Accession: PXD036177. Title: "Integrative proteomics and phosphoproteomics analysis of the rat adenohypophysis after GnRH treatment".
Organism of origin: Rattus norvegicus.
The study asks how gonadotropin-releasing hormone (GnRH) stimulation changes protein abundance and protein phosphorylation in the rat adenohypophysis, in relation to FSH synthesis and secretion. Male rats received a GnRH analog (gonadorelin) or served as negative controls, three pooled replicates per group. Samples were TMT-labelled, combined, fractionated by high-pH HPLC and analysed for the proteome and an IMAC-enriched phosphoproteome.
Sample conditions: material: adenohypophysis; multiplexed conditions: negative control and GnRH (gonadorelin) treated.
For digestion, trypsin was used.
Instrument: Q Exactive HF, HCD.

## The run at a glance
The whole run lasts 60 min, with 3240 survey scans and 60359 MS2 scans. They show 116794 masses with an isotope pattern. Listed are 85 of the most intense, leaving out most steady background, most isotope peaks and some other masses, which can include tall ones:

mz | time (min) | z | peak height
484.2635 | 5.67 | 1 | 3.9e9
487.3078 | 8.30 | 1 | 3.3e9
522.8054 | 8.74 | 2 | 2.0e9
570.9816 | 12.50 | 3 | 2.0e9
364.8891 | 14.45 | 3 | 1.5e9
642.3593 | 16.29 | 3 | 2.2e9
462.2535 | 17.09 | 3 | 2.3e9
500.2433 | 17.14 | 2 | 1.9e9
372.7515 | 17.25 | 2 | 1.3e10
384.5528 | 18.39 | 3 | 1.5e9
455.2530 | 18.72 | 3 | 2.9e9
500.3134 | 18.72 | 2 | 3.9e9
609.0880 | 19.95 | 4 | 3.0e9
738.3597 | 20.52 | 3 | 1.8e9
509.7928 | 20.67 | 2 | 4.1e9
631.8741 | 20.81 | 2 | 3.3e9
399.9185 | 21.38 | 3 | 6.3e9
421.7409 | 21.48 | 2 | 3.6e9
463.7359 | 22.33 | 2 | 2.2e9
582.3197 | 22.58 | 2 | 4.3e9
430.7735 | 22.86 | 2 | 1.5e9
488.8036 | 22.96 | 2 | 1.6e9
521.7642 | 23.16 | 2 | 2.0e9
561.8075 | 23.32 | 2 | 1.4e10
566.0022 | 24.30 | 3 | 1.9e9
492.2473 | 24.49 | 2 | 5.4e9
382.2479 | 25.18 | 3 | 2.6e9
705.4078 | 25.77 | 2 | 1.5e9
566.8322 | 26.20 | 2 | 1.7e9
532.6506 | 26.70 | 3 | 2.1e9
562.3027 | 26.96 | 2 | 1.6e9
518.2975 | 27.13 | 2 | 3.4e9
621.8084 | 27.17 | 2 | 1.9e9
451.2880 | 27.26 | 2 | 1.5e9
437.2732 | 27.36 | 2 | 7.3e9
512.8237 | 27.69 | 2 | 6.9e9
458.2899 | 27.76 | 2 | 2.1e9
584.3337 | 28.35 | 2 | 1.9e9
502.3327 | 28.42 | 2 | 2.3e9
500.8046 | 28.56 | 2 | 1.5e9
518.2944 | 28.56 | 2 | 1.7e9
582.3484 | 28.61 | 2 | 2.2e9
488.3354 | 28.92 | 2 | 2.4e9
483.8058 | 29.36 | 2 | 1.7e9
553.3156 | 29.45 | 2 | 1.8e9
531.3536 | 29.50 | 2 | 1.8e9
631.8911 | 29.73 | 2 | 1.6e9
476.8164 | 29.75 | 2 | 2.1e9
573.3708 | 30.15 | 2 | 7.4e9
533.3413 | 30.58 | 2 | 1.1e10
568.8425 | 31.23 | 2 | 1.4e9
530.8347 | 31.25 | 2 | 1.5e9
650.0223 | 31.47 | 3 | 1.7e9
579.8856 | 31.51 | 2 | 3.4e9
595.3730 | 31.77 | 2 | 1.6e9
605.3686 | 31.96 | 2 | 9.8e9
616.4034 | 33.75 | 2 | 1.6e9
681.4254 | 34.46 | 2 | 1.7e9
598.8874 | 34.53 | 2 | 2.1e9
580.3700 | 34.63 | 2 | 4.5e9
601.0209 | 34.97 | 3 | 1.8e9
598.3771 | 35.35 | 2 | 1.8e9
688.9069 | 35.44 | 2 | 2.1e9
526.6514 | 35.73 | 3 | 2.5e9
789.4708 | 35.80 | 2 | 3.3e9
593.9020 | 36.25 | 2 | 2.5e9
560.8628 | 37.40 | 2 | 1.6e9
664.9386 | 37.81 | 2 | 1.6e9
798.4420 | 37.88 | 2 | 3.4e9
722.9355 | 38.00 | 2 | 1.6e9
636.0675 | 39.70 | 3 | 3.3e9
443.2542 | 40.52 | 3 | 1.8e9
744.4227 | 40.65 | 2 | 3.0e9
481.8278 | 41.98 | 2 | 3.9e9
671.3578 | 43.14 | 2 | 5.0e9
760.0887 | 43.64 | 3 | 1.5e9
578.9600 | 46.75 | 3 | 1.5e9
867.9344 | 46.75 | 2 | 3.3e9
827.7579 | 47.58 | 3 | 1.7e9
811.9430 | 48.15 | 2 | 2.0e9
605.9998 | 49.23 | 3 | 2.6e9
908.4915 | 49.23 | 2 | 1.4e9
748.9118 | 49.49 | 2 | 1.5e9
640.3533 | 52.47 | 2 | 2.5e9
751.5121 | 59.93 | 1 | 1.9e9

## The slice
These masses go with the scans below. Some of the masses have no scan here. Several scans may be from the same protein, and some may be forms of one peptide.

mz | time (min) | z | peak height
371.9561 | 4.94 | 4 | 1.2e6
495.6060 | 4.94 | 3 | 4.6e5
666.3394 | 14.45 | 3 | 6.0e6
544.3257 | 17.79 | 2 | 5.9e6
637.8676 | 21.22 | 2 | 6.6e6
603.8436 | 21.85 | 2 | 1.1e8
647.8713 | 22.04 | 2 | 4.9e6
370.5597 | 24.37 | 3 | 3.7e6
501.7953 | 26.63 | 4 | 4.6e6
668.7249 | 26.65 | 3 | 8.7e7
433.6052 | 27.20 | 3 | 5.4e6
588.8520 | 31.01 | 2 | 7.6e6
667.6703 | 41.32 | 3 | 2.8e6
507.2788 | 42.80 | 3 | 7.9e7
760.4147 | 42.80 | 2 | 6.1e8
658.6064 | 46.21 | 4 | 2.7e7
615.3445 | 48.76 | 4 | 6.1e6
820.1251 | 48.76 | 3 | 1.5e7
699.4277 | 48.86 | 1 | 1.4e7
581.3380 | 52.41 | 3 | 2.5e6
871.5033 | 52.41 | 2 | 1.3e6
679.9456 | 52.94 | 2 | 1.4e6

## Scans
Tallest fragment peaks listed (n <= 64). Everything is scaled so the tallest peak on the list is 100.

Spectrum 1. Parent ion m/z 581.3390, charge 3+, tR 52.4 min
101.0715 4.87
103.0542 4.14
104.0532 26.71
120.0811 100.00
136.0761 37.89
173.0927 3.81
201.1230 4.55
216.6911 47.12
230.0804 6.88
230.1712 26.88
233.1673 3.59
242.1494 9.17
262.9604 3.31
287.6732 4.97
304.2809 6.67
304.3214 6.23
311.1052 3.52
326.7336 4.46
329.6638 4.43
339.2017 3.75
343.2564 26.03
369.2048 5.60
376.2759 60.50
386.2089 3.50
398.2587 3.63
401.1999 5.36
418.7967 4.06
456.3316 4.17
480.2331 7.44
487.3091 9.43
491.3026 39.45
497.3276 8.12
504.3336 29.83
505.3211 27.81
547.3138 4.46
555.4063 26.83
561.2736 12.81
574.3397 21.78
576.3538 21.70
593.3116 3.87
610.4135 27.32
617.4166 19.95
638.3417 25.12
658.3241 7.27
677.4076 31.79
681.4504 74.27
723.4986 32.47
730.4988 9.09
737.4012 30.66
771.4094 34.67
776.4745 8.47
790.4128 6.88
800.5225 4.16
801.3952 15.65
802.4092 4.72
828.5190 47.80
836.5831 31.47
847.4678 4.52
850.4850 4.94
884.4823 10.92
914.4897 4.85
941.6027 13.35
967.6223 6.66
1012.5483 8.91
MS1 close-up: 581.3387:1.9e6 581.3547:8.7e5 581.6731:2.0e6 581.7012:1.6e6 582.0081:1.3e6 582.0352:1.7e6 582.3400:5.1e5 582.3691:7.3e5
Explained peaks:
* 104.0532 = imm M
* 120.0811 = imm F
* 136.0761 = imm Y
* 230.1712 = tag ion
* 242.1494 = int GLA
* 311.1052 = int YM(ox)
* 339.2017 = int PGLA
* 343.2564 = b1
* 369.2048 = y4-CH4SO^2
* 376.2759 = y1
* 401.1999 = y4^2
* 491.3026 = y2
* 497.3276 = b3
* 574.3397 = y3-CH4SO
* 610.4135 = b4
* 638.3417 = y3
* 681.4504 = b5
* 737.4012 = y4-CH4SO
* 800.5225 = a6
* 801.3952 = y4
* 828.5190 = b6
* 850.4850 = y5-CH4SO
* 914.4897 = y5
* 941.6027 = b7
Proposed peptides:
#1 (tmt)-LPGLAFLYM(ox)DK(tmt) (confident, 99%)
Source protein: Prolargin (Prelp, Q9EQP5)
Probably co-isolated: (tmt)-ILVPALMVTAEK(tmt) (3+, m/z 581.70): y2 505.3211, b3 555.4063, y3 576.3538, y4 677.4076, b5 723.4986, y5 776.4745, b6 836.5831, b7 967.6223

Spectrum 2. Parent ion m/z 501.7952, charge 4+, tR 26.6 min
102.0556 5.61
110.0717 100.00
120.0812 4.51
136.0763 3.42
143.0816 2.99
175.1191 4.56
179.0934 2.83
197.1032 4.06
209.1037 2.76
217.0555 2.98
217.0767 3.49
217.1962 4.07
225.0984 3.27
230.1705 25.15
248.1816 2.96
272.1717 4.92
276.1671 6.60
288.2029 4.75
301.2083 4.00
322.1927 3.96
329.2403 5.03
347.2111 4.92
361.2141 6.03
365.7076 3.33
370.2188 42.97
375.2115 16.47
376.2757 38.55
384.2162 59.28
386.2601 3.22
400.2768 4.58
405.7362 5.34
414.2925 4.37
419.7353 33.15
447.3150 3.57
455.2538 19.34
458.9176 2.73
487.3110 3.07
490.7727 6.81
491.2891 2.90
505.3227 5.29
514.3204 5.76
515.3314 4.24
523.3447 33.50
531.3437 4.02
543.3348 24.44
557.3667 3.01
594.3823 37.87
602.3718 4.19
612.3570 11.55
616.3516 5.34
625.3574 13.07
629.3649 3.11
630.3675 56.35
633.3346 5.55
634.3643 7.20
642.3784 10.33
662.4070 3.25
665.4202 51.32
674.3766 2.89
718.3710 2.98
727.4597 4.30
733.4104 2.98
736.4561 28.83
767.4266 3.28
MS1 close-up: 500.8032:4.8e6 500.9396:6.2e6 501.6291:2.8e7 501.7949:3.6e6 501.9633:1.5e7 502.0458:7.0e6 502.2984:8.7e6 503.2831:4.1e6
Explained peaks:
* 102.0556 = imm E
* 230.1705 = tag ion
* 329.2403 = b1
* 376.2757 = y1
* 400.2768 = b2
* 419.7353 = y10^4
* 487.3110 = y2-H2O
* 505.3227 = y2
* 514.3204 = b3
* 616.3516 = y3-H2O
* 625.3574 = y6^2
* 634.3643 = y3
* 642.3784 = b4
Proposed peptides:
#1 (tmt)-VANQIK(tmt)EEEEK(tmt) (probable, 90%)
Source protein: SEC23-interacting protein (Sec23ip, A6IA18)
Probably co-isolated: (tmt)-ALESHAAAFK(tmt) (3+, m/z 501.63): b2 414.2925, y2 523.3447, b3 543.3348, y3 594.3823, b4 630.3675, y4 665.4202, y5 736.4561, b5 767.4266

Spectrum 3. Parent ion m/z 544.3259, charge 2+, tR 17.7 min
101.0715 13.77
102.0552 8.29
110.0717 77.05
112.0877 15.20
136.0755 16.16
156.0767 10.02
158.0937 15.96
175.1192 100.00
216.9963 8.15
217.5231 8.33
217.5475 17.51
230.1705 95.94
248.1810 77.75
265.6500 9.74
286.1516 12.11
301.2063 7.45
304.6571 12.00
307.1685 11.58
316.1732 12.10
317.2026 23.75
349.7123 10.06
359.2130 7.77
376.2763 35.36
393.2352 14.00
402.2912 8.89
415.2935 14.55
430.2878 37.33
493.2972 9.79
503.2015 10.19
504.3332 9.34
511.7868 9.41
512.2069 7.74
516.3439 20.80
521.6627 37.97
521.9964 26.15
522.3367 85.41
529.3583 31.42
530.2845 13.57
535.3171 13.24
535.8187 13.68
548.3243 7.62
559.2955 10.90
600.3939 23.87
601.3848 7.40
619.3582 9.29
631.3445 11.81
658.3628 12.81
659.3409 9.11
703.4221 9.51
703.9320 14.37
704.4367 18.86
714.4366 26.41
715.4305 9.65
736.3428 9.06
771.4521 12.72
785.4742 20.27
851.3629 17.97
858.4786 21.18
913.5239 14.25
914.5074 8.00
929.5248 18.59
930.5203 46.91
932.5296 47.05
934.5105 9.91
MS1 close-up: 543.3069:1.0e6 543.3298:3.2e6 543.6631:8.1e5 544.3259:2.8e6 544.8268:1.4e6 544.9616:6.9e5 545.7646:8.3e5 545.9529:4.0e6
Explained peaks:
* 101.0715 = imm Q
* 112.0877 = imm R-NH3
* 158.0937 = y1-NH3
* 175.1192 = y1
* 230.1705 = tag ion
* 286.1516 = y2-NH3
* 317.2026 = b1
* 402.2912 = a2
* 430.2878 = b2
* 529.3583 = b3
* 535.3171 = precursor-H2O^2
* 535.8187 = precursor-H2O^2 iso1
* 559.2955 = y5
* 600.3939 = b4
* 658.3628 = y6
* 714.4366 = b5
* 771.4521 = y7
* 785.4742 = b6
Proposed peptides:
#1 (tmt)-SLVANAQR (confident, 99%)
Source protein: L antigen family member 3 (Ctag2l2, M0R3X9)

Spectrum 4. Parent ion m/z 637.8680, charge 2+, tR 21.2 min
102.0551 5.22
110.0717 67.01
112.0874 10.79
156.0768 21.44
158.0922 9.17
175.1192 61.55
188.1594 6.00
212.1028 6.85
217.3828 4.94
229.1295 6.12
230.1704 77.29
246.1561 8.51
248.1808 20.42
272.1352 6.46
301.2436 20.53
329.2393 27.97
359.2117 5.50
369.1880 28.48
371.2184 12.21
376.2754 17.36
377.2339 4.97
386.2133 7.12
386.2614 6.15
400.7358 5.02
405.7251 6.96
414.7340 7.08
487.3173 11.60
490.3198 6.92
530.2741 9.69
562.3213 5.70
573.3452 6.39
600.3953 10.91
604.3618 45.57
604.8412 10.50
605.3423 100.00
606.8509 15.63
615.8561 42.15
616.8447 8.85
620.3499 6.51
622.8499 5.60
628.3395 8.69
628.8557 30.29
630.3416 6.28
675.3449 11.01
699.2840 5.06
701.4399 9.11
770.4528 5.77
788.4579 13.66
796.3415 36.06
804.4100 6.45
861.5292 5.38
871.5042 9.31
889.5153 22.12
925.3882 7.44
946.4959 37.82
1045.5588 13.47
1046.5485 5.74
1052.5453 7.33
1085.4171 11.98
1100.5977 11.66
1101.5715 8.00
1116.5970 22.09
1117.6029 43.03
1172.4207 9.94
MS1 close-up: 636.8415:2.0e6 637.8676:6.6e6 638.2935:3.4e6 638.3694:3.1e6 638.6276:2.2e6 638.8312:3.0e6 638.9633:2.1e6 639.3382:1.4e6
Explained peaks:
* 112.0874 = imm R-NH3
* 158.0922 = y1-NH3
* 175.1192 = y1
* 230.1704 = tag ion
* 272.1352 = y2-NH3
* 301.2436 = a1
* 329.2393 = b1
* 369.1880 = y3-NH3
* 386.2133 = y3
* 386.2614 = b2
* 487.3173 = b3
* 600.3953 = b4
* 628.8557 = precursor-H2O^2
* 675.3449 = y6
* 701.4399 = b5
* 770.4528 = b6-H2O
* 788.4579 = b6
* 861.5292 = a7
* 871.5042 = b7-H2O
* 889.5153 = b7
* 946.4959 = y9
* 1100.5977 = b9
Proposed peptides:
#1 (tmt)-VGTITSTPNR (confident, 99%)
Source protein: Protein phosphatase 1H (Ppm1h, Q5M821)

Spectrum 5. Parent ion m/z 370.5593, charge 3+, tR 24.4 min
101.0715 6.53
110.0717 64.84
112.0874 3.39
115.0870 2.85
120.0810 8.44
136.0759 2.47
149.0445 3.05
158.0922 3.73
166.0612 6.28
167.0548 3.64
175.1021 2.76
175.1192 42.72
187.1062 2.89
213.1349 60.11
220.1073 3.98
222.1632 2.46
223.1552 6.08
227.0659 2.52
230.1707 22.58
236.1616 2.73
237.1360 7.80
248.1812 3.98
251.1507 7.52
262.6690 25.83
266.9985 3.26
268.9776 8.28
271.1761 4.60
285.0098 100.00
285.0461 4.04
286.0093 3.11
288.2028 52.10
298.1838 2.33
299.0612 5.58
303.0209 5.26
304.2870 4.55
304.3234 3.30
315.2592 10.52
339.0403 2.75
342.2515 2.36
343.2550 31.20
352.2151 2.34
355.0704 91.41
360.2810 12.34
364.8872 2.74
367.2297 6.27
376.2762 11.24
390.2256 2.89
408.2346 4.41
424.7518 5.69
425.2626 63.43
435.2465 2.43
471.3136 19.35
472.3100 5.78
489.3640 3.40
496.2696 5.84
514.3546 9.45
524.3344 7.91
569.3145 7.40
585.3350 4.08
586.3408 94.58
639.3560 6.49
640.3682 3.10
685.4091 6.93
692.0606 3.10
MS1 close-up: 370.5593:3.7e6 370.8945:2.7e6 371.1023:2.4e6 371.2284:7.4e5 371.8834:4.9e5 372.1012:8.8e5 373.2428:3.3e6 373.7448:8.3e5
Explained peaks:
* 101.0715 = imm Q
* 110.0717 = imm H
* 112.0874 = imm R-NH3
* 158.0922 = y1-NH3
* 175.1192 = y1
* 213.1349 = y3^2
* 223.1552 = int HL-CO
* 230.1707 = tag ion
* 237.1360 = int VH
* 251.1507 = int HL
* 262.6690 = y4^2
* 271.1761 = y2-NH3
* 288.2028 = y2
* 315.2592 = a1
* 343.2550 = b1
* 364.8872 = precursor-NH3^3
* 408.2346 = y3-NH3
* 425.2626 = y3
* 471.3136 = b2
* 524.3344 = y4
* 569.3145 = b3-NH3
* 586.3408 = b3
* 639.3560 = y5
* 685.4091 = b4
Proposed peptides:
#1 (tmt)-IQDVHLR (confident, 99%)
Source protein: Vacuolar protein sorting 13 homolog D (Vps13d, A0A8I6GHP9)

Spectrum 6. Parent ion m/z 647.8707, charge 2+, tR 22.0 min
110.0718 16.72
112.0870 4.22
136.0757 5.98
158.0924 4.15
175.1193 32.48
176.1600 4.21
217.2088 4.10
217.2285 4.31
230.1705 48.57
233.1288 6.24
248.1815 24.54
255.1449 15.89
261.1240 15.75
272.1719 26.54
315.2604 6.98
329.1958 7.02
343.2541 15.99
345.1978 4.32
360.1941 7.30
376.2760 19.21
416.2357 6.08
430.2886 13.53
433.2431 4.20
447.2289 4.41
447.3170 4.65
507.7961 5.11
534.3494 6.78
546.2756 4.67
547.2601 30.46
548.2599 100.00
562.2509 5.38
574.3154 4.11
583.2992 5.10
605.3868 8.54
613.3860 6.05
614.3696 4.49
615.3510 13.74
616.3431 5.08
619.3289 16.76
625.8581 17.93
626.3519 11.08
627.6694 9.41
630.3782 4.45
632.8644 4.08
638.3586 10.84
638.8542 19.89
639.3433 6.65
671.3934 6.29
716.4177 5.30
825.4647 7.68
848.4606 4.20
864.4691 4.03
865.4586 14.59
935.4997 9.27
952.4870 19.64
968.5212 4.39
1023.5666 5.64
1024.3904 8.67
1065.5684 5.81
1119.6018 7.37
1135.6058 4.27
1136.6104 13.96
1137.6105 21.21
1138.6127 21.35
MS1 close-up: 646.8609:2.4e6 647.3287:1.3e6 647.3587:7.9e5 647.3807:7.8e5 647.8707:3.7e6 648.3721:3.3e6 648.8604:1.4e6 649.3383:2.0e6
Explained peaks:
* 112.0870 = imm R-NH3
* 158.0924 = y1-NH3
* 175.1193 = y1
* 230.1705 = tag ion
* 255.1449 = y2-NH3
* 272.1719 = y2
* 315.2604 = a1
* 343.2541 = b1
* 430.2886 = b2
* 614.3696 = b4
* 671.3934 = b5
* 825.4647 = b7
* 865.4586 = y9
* 952.4870 = y10
* 1023.5666 = b9
Proposed peptides:
#1 (tmt)-LSPSGPGPTPR (confident, 99%)
Source protein: Kelch domain containing 4 (Klhdc4, D3ZU48)

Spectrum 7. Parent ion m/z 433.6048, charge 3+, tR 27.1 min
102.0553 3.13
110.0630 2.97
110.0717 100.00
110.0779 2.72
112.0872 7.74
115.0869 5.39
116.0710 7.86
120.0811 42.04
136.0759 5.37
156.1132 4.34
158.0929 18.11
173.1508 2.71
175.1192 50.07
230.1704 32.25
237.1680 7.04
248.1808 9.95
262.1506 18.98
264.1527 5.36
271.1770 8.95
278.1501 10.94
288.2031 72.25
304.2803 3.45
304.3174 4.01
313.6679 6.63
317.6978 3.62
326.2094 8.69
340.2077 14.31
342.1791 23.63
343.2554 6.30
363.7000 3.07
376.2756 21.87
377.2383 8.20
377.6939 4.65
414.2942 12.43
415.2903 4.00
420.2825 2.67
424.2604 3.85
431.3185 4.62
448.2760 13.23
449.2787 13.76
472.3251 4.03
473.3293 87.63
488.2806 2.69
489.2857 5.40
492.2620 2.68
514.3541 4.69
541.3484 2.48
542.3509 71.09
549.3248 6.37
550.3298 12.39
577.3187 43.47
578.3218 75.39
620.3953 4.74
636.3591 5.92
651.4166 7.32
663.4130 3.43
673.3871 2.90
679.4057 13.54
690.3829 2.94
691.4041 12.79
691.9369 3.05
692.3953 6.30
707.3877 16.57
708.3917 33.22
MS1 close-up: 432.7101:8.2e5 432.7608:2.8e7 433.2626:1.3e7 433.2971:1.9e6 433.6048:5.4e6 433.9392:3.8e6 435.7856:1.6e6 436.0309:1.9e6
Explained peaks:
* 110.0717 = imm H
* 120.0811 = imm F
* 230.1704 = tag ion
* 237.1680 = y2^2
* 340.2077 = b4^2
* 343.2554 = b1
* 376.2756 = y1
* 414.2942 = b2
* 473.3293 = y2
* 514.3541 = a3
* 542.3509 = b3
* 620.3953 = y3
* 651.4166 = a4
* 679.4057 = b4
Proposed peptides:
#1 (tmt)-LAQHFPK(tmt) (confident, 99%)
Source protein: Serine/threonine-protein kinase TBK1 (Tbk1, D4A7D3)

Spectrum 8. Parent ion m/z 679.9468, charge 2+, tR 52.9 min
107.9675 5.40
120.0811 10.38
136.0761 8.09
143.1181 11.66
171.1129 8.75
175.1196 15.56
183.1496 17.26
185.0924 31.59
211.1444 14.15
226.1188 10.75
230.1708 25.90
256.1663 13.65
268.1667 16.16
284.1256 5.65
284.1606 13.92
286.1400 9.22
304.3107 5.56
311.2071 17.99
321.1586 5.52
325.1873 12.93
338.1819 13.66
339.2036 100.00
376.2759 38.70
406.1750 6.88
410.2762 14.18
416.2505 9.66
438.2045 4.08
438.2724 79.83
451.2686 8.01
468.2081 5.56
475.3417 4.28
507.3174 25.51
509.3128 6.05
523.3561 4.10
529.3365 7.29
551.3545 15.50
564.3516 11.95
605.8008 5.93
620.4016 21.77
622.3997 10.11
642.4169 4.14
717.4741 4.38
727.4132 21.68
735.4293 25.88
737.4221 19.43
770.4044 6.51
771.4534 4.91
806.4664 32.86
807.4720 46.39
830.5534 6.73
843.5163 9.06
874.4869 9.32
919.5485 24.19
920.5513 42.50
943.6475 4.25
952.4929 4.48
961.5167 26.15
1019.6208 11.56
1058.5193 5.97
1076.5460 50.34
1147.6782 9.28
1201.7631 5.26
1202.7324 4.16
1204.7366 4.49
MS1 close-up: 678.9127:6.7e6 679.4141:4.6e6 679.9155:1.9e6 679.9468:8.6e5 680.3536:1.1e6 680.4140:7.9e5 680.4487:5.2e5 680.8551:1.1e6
Explained peaks:
* 230.1708 = tag ion
* 376.2759 = y1
* 416.2505 = b1
* 475.3417 = y2
* 529.3365 = b2
* 642.4169 = b3
* 717.4741 = y4
* 771.4534 = b4
* 830.5534 = y5
* 943.6475 = y6
Proposed peptides:
#1 (tmt)-WLIELVK(tmt) (probable, 90%)
Source protein: Serine/threonine-protein kinase TBK1 (Tbk1, D4A7D3)

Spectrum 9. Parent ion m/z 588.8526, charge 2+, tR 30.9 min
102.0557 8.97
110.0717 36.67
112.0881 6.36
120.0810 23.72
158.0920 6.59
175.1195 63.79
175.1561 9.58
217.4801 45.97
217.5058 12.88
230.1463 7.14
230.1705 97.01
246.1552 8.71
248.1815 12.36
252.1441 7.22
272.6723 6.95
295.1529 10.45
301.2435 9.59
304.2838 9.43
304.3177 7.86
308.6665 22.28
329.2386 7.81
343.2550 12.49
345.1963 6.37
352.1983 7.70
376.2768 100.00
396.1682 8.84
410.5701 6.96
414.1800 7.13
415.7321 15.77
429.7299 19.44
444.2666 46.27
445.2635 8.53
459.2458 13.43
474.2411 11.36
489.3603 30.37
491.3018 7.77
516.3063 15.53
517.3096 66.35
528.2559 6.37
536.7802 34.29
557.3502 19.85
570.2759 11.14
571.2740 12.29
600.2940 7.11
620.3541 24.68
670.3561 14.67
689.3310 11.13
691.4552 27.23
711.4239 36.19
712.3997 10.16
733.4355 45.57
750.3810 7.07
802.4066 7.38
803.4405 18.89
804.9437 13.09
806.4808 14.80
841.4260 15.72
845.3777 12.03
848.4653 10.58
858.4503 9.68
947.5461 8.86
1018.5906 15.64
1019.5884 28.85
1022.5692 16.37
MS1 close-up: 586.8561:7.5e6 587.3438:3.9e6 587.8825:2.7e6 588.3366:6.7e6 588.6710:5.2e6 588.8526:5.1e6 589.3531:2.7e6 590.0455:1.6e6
Explained peaks:
* 112.0881 = imm R-NH3
* 158.0920 = y1-NH3
* 175.1195 = y1
* 230.1705 = tag ion
* 301.2435 = a1
* 329.2386 = b1
* 352.1983 = y3-NH3
* 415.7321 = y8-H2O^2
* 444.2666 = b2
* 557.3502 = b3
* 620.3541 = y6
* 711.4239 = b5
* 733.4355 = y7
* 848.4653 = y8
Proposed peptides:
#1 (tmt)-VDIPGPPPR (confident, 98%)
Source protein: Kelch domain containing 4 (Klhdc4, D3ZU48)

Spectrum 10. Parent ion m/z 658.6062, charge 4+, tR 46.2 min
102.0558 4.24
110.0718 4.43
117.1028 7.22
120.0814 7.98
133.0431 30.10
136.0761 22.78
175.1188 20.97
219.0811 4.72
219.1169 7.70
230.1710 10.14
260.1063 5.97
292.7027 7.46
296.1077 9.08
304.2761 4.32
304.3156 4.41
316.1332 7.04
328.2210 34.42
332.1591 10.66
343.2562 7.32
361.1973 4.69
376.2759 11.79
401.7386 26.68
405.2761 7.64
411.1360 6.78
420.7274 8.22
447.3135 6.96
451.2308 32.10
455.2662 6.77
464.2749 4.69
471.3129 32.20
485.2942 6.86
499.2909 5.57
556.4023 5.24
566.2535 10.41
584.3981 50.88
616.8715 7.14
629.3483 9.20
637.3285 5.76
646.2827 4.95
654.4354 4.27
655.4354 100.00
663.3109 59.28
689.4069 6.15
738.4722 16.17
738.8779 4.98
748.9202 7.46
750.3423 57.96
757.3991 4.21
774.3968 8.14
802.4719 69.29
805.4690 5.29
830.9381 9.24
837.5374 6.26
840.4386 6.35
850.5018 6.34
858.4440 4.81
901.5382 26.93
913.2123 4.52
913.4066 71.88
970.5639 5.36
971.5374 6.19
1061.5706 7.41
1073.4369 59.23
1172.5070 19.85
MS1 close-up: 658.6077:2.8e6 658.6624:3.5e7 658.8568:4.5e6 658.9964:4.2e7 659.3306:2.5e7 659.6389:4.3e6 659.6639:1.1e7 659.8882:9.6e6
Explained peaks:
* 102.0558 = imm E
* 110.0718 = imm H
* 120.0814 = imm F
* 133.0431 = imm C(cam)
* 230.1710 = tag ion
* 376.2759 = y1
* 447.3135 = y2
* 629.3483 = b4
* 738.8779 = y10^2
* 757.3991 = b5
* 774.3968 = y11^2
* 830.9381 = y12^2
* 840.4386 = b6-H2O
* 850.5018 = y5
* 971.5374 = b7
Proposed peptides:
#1 (tmt)-VDGQQTIIAC(cam)IESHQFQAK(tmt) (probable, 90%)
Source protein: F-actin-capping protein subunit alpha-2 (Capza2, Q3T1K5)
Probably co-isolated: (tmt)-LQLAM(ox)VC(cam)YSPDFER (3+, m/z 658.66): y1 175.1188, y3 451.2308, b2 471.3129, y4 566.2535, b3 584.3981, b4 655.4354, y5 663.3109, y6 750.3423, b5 802.4719, b6 901.5382, y7 913.4066, b7 1061.5706, y8 1073.4369, y9 1172.5070

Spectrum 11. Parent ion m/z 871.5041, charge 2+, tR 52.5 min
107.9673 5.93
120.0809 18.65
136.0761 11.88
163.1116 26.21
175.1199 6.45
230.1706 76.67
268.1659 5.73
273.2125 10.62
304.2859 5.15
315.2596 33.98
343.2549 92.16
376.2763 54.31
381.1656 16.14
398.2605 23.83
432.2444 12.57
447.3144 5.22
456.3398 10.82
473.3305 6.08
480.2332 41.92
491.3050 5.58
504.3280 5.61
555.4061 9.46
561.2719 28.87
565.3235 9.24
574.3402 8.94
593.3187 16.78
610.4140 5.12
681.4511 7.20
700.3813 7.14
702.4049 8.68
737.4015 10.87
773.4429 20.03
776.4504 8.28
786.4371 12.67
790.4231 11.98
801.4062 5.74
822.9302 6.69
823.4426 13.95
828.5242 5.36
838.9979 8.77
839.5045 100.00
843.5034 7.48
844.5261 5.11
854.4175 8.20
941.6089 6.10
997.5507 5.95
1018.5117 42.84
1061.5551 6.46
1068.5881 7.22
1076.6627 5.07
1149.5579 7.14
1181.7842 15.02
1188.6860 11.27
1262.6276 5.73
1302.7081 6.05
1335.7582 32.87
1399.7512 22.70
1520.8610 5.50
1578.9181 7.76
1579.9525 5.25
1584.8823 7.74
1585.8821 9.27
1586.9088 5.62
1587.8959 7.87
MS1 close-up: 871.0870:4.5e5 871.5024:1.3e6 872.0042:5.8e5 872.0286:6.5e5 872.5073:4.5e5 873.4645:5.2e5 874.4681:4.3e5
Same neutral mass as scan 1, at another charge and at about the same time. Recurring here: scan 1's b1, b4, b5, b6, b7, y1, y2 and y4.
Explained peaks:
* 120.0809 = imm F
* 136.0761 = imm Y
* 230.1706 = tag ion
* 268.1659 = int PGL
* 315.2596 = a1
* 343.2549 = b1
* 376.2763 = y1
* 491.3050 = y2
* 574.3402 = y3-CH4SO
* 610.4140 = b4
* 681.4511 = b5
* 700.3813 = y10^2
* 737.4015 = y4-CH4SO
* 801.4062 = y4
* 828.5242 = b6
* 839.5045 = precursor-CH4SO^2
* 941.6089 = b7
* 1061.5551 = y6
* 1302.7081 = y9
* 1335.7582 = y10-CH4SO
* 1399.7512 = y10
Proposed peptides:
#1 (tmt)-LPGLAFLYM(ox)DK(tmt) (confident, 99%)
Source protein: Prolargin (Prelp, Q9EQP5)

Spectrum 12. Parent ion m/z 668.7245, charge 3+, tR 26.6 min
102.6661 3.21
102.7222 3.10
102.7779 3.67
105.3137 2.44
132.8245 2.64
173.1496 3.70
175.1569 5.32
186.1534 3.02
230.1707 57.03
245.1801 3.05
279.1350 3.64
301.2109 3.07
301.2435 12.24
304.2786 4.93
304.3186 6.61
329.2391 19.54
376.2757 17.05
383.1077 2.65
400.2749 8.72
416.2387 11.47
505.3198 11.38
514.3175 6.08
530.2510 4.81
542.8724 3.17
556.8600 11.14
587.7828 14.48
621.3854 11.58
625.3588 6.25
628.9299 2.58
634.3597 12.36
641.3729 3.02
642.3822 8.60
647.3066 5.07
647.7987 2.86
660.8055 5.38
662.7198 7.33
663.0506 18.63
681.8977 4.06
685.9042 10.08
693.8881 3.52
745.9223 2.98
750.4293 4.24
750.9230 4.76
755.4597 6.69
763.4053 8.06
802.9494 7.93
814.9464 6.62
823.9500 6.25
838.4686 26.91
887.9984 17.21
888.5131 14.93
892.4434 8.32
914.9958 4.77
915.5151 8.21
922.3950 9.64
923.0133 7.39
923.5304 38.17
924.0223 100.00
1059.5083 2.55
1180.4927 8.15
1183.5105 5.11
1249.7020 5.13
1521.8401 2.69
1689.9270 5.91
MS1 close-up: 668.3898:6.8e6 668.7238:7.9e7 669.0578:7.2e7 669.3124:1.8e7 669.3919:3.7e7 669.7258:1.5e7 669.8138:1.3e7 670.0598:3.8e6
Same neutral mass as scan 2, at another charge and at about the same time. Shared peaks include that scan's b1, b2, b3, b4, y1, y2, y3 and y6^2.
Explained peaks:
* 230.1707 = tag ion
* 301.2435 = a1
* 329.2391 = b1
* 376.2757 = y1
* 400.2749 = b2
* 505.3198 = y2
* 514.3175 = b3
* 556.8600 = b6^2
* 621.3854 = b7^2
* 625.3588 = y6^2
* 634.3597 = y3
* 642.3822 = b4
* 662.7198 = precursor-H2O^3
* 663.0506 = precursor-NH3^3
* 681.8977 = y7^2
* 685.9042 = b8^2
* 745.9223 = y8^2
* 750.4293 = b9^2
* 755.4597 = b5
* 763.4053 = y4
* 802.9494 = y9^2
* 814.9464 = b10^2
* 838.4686 = y10^2
* 892.4434 = y5
* 1249.7020 = y6
Proposed peptides:
#1 (tmt)-VANQIK(tmt)EEEEK(tmt) (confident, 99%)
Source protein: SEC23-interacting protein (Sec23ip, A6IA18)

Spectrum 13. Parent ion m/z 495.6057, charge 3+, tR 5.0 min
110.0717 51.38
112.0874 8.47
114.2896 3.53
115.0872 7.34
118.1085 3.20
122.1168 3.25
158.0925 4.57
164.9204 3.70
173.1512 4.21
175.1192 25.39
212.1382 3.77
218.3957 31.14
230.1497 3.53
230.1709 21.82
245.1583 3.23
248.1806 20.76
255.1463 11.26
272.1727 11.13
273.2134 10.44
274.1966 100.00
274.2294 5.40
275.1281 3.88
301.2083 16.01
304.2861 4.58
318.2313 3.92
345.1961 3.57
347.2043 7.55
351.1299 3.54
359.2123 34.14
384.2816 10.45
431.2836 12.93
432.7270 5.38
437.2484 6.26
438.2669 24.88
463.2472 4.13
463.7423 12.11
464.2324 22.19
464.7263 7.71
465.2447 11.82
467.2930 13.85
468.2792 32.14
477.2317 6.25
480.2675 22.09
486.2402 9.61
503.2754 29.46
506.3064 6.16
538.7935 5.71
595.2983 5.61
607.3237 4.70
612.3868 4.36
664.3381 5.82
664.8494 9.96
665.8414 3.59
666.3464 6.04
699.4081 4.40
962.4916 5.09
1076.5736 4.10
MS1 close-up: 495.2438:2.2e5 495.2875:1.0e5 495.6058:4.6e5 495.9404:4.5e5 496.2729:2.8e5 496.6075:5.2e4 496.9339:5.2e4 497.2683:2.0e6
Explained peaks:
* 110.0717 = imm H
* 112.0874 = imm R-NH3
* 158.0925 = y1-NH3
* 175.1192 = y1
* 230.1709 = tag ion
* 255.1463 = y2-NH3
* 272.1727 = y2
* 437.2484 = b6-NH3^2
* 463.2472 = y4-NH3
* 480.2675 = y4
* 503.2754 = b7^2
* 506.3064 = b2-NH3
* 538.7935 = b8^2
* 595.2983 = y5
* 607.3237 = b9^2
* 1076.5736 = b8
Proposed peptides:
#1 (tmt)-HRPQAADAHPR (confident, 99%)
Source protein: L antigen family member 3 (Ctag2l2, M0R3X9)

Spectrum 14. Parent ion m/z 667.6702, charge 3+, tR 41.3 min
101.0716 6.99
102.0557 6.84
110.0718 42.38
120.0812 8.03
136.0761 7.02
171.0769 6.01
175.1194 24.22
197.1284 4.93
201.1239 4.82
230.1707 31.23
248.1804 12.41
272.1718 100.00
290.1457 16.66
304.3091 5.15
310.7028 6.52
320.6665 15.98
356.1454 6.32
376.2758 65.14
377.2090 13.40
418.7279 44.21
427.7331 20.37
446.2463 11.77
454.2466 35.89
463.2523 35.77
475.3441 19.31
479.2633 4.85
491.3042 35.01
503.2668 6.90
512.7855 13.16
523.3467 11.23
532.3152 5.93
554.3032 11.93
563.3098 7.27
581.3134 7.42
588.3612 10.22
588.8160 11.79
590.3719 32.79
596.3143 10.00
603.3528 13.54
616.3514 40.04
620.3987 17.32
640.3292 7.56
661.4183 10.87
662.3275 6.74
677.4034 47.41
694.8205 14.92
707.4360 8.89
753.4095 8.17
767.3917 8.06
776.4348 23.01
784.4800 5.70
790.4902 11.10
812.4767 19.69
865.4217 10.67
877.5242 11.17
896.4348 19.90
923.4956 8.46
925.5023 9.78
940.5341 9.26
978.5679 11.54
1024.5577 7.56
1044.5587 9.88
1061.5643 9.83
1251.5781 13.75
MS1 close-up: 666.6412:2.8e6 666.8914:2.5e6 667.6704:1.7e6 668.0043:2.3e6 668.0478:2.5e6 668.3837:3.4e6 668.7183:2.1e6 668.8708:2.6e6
Explained peaks:
* 102.0557 = imm E
* 110.0718 = imm H
* 136.0761 = imm Y
* 175.1194 = y1
* 230.1707 = tag ion
* 272.1718 = y2
* 356.1454 = int EPE
* 479.2633 = int HILD
* 563.3098 = b3-H2O
* 581.3134 = b3
* 694.8205 = b9^2
* 767.3917 = b4
* 865.4217 = b12^2
* 896.4348 = b5
* 1251.5781 = b8
Proposed peptides:
#1 (tmt)-YSTWEPEEHILDPR (confident, 99%)
Source protein: Chromobox protein homolog 7 (Cbx7, P60889)

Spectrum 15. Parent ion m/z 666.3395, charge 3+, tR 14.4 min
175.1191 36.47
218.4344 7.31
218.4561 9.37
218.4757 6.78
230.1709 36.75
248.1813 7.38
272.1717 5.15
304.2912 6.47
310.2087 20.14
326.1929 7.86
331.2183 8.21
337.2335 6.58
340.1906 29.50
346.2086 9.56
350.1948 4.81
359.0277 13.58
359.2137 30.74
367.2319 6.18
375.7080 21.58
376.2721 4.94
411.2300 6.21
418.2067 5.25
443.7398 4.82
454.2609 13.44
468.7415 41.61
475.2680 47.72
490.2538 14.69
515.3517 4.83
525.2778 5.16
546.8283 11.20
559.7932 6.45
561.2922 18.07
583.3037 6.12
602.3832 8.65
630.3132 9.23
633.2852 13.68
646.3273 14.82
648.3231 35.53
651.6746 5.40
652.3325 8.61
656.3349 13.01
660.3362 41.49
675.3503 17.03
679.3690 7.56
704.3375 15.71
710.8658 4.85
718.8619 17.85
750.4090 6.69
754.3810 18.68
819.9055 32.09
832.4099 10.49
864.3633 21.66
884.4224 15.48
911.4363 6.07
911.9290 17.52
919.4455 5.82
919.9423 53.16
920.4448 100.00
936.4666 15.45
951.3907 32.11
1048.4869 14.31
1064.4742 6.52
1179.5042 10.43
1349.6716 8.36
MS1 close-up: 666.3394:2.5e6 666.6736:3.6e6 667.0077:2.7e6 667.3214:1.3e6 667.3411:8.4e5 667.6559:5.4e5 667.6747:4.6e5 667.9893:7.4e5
Explained peaks:
* 175.1191 = y1
* 230.1709 = tag ion
* 310.2087 = y3^2
* 331.2183 = a1
* 359.2137 = b1
* 475.2680 = y6^2
* 490.2538 = b2
* 515.3517 = y2-NH3
* 561.2922 = b3
* 583.3037 = y8^2
* 602.3832 = y3-NH3
* 630.3132 = b4-H2O
* 648.3231 = b4
* 660.3362 = precursor-H2O^3
* 675.3503 = y10^2
* 718.8619 = y11^2
* 754.3810 = y12^2
* 819.9055 = y13^2
* 832.4099 = b6
* 919.4455 = b7
* 1048.4869 = b8
Proposed peptides:
#1 (tmt)-EMASPSSESNESK(tmt)R (confident, 99%)
Source protein: SEC23-interacting protein (Sec23ip, A6IA18)
Probably co-isolated: (tmt)-HSPQAADLSC(cam)ASQNER (3+, m/z 667.32): y3 418.2067, b2 454.2609, b4 679.3690, y6 704.3375, b5 750.4090, y7 864.3633, y8 951.3907, y9 1064.4742, y10 1179.5042

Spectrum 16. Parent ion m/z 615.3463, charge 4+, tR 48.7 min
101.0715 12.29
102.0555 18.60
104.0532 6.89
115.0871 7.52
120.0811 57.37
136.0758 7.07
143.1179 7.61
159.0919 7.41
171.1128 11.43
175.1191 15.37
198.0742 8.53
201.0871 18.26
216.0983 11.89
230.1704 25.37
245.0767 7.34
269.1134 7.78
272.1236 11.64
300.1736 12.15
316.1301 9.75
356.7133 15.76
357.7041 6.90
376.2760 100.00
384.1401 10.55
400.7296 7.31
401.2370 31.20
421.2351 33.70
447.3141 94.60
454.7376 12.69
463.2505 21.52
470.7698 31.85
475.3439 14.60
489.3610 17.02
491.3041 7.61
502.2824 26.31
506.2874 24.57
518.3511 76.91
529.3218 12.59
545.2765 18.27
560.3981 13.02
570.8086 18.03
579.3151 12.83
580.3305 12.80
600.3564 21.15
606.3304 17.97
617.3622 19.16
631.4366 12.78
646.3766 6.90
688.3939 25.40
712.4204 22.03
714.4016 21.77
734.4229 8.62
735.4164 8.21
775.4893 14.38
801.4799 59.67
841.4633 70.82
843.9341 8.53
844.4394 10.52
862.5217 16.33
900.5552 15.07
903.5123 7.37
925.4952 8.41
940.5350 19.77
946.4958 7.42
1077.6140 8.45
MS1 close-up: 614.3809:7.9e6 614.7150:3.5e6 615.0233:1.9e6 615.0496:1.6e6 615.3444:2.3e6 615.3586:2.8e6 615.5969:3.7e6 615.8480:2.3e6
Explained peaks:
* 101.0715 = imm Q
* 102.0555 = imm E
* 230.1704 = tag ion
* 272.1236 = int AEA
* 376.2760 = y1
* 447.3141 = y2
* 502.2824 = b3
* 518.3511 = y3
* 580.3305 = y10-NH3^2
* 631.4366 = y4
* 712.4204 = b5
* 775.4893 = y6
* 841.4633 = b6
* 862.5217 = y7
* 940.5350 = b7
* 1077.6140 = y9
Proposed peptides:
#1 (tmt)-SQGPLEVAEAAVSQSSGLAAK(tmt) (confident, 99%)
Source protein: Core histone macro-H2A (Macroh2a2, B1WC28)

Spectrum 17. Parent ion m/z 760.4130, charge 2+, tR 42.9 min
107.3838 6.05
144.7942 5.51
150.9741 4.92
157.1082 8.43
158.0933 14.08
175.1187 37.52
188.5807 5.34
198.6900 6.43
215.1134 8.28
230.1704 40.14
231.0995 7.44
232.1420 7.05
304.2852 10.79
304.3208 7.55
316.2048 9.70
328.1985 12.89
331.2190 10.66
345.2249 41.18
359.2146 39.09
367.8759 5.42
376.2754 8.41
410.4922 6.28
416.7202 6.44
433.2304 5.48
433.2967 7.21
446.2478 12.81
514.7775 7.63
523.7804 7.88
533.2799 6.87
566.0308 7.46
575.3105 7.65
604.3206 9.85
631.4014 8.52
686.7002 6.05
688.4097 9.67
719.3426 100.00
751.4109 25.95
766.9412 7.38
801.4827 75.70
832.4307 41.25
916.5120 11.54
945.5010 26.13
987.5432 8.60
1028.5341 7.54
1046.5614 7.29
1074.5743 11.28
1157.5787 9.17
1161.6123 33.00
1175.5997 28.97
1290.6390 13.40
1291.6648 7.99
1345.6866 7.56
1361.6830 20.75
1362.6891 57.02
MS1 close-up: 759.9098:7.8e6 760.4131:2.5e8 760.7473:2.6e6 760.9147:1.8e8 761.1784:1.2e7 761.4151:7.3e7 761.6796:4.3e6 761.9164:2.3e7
Explained peaks:
* 157.1082 = y1-H2O
* 158.0933 = y1-NH3
* 175.1187 = y1
* 215.1134 = y2-NH3
* 230.1704 = tag ion
* 231.0995 = int TE
* 232.1420 = y2
* 328.1985 = y3-NH3
* 331.2190 = a1
* 345.2249 = y3
* 359.2146 = b1
* 446.2478 = b2
* 533.2799 = b3
* 575.3105 = y5
* 604.3206 = b4
* 688.4097 = y6
* 719.3426 = b5
* 751.4109 = precursor-H2O^2
* 801.4827 = y7
* 832.4307 = b6
* 916.5120 = y8
* 945.5010 = b7
* 987.5432 = y9
* 1028.5341 = b8-H2O
* 1046.5614 = b8
* 1074.5743 = y10
* 1157.5787 = b9-H2O
* 1161.6123 = y11
* 1175.5997 = b9
* 1345.6866 = b11
Proposed peptides:
#1 (tmt)-ESSADILTEIGR (confident, 99%)
Source protein: Voltage-gated monoatomic cation channel TMEM109 (Tmem109, Q6AYQ4)

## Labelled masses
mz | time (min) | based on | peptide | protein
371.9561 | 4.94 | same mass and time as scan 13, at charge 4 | (tmt)-HRPQAADAHPR | Ctag2l2
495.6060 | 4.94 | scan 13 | (tmt)-HRPQAADAHPR | Ctag2l2
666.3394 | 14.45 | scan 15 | (tmt)-EMASPSSESNESK(tmt)R | Sec23ip
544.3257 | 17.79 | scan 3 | (tmt)-SLVANAQR | Ctag2l2
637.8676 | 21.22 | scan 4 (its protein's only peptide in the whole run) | (tmt)-VGTITSTPNR | Ppm1h (rests on one peptide)
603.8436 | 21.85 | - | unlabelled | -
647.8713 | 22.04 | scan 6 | (tmt)-LSPSGPGPTPR | Klhdc4
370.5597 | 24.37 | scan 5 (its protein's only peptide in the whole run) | (tmt)-IQDVHLR | Vps13d (rests on one peptide)
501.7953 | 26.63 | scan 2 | (tmt)-VANQIK(tmt)EEEEK(tmt) | Sec23ip
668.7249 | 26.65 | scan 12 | (tmt)-VANQIK(tmt)EEEEK(tmt) | Sec23ip
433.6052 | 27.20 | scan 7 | (tmt)-LAQHFPK(tmt) | Tbk1
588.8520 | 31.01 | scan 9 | (tmt)-VDIPGPPPR | Klhdc4
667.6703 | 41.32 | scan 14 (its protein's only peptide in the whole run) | (tmt)-YSTWEPEEHILDPR | Cbx7 (rests on one peptide)
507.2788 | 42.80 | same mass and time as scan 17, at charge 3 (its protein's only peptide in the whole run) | (tmt)-ESSADILTEIGR | Tmem109 (rests on one peptide)
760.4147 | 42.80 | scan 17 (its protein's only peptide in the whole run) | (tmt)-ESSADILTEIGR | Tmem109 (rests on one peptide)
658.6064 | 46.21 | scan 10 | (tmt)-VDGQQTIIAC(cam)IESHQFQAK(tmt) | Capza2
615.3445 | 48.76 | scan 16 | (tmt)-SQGPLEVAEAAVSQSSGLAAK(tmt) | Macroh2a2
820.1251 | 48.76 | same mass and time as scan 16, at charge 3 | (tmt)-SQGPLEVAEAAVSQSSGLAAK(tmt) | Macroh2a2
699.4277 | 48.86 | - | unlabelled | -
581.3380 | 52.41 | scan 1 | (tmt)-LPGLAFLYM(ox)DK(tmt) | Prelp
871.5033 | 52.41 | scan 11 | (tmt)-LPGLAFLYM(ox)DK(tmt) | Prelp
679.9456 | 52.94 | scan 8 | (tmt)-WLIELVK(tmt) | Tbk1

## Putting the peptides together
- Scans 2, 12 and 15: 2 peptides of SEC23-interacting protein (Sec23ip, A6IA18). These scans cover residues 733-746 and 904-914 of its 1005 residues.
- Scans 3 and 13: 2 peptides of L antigen family member 3 (Ctag2l2, M0R3X9). These scans cover residues 24-34 and 127-134 of its 198 residues.
- Scans 6 and 9: 2 peptides of Kelch domain containing 4 (Klhdc4, D3ZU48). These scans cover residues 199-207 and 310-320 of its 678 residues.
- Scans 7 and 8: 2 peptides of Serine/threonine-protein kinase TBK1 (Tbk1, D4A7D3). These scans cover residues 366-372 and 445-451 of its 729 residues.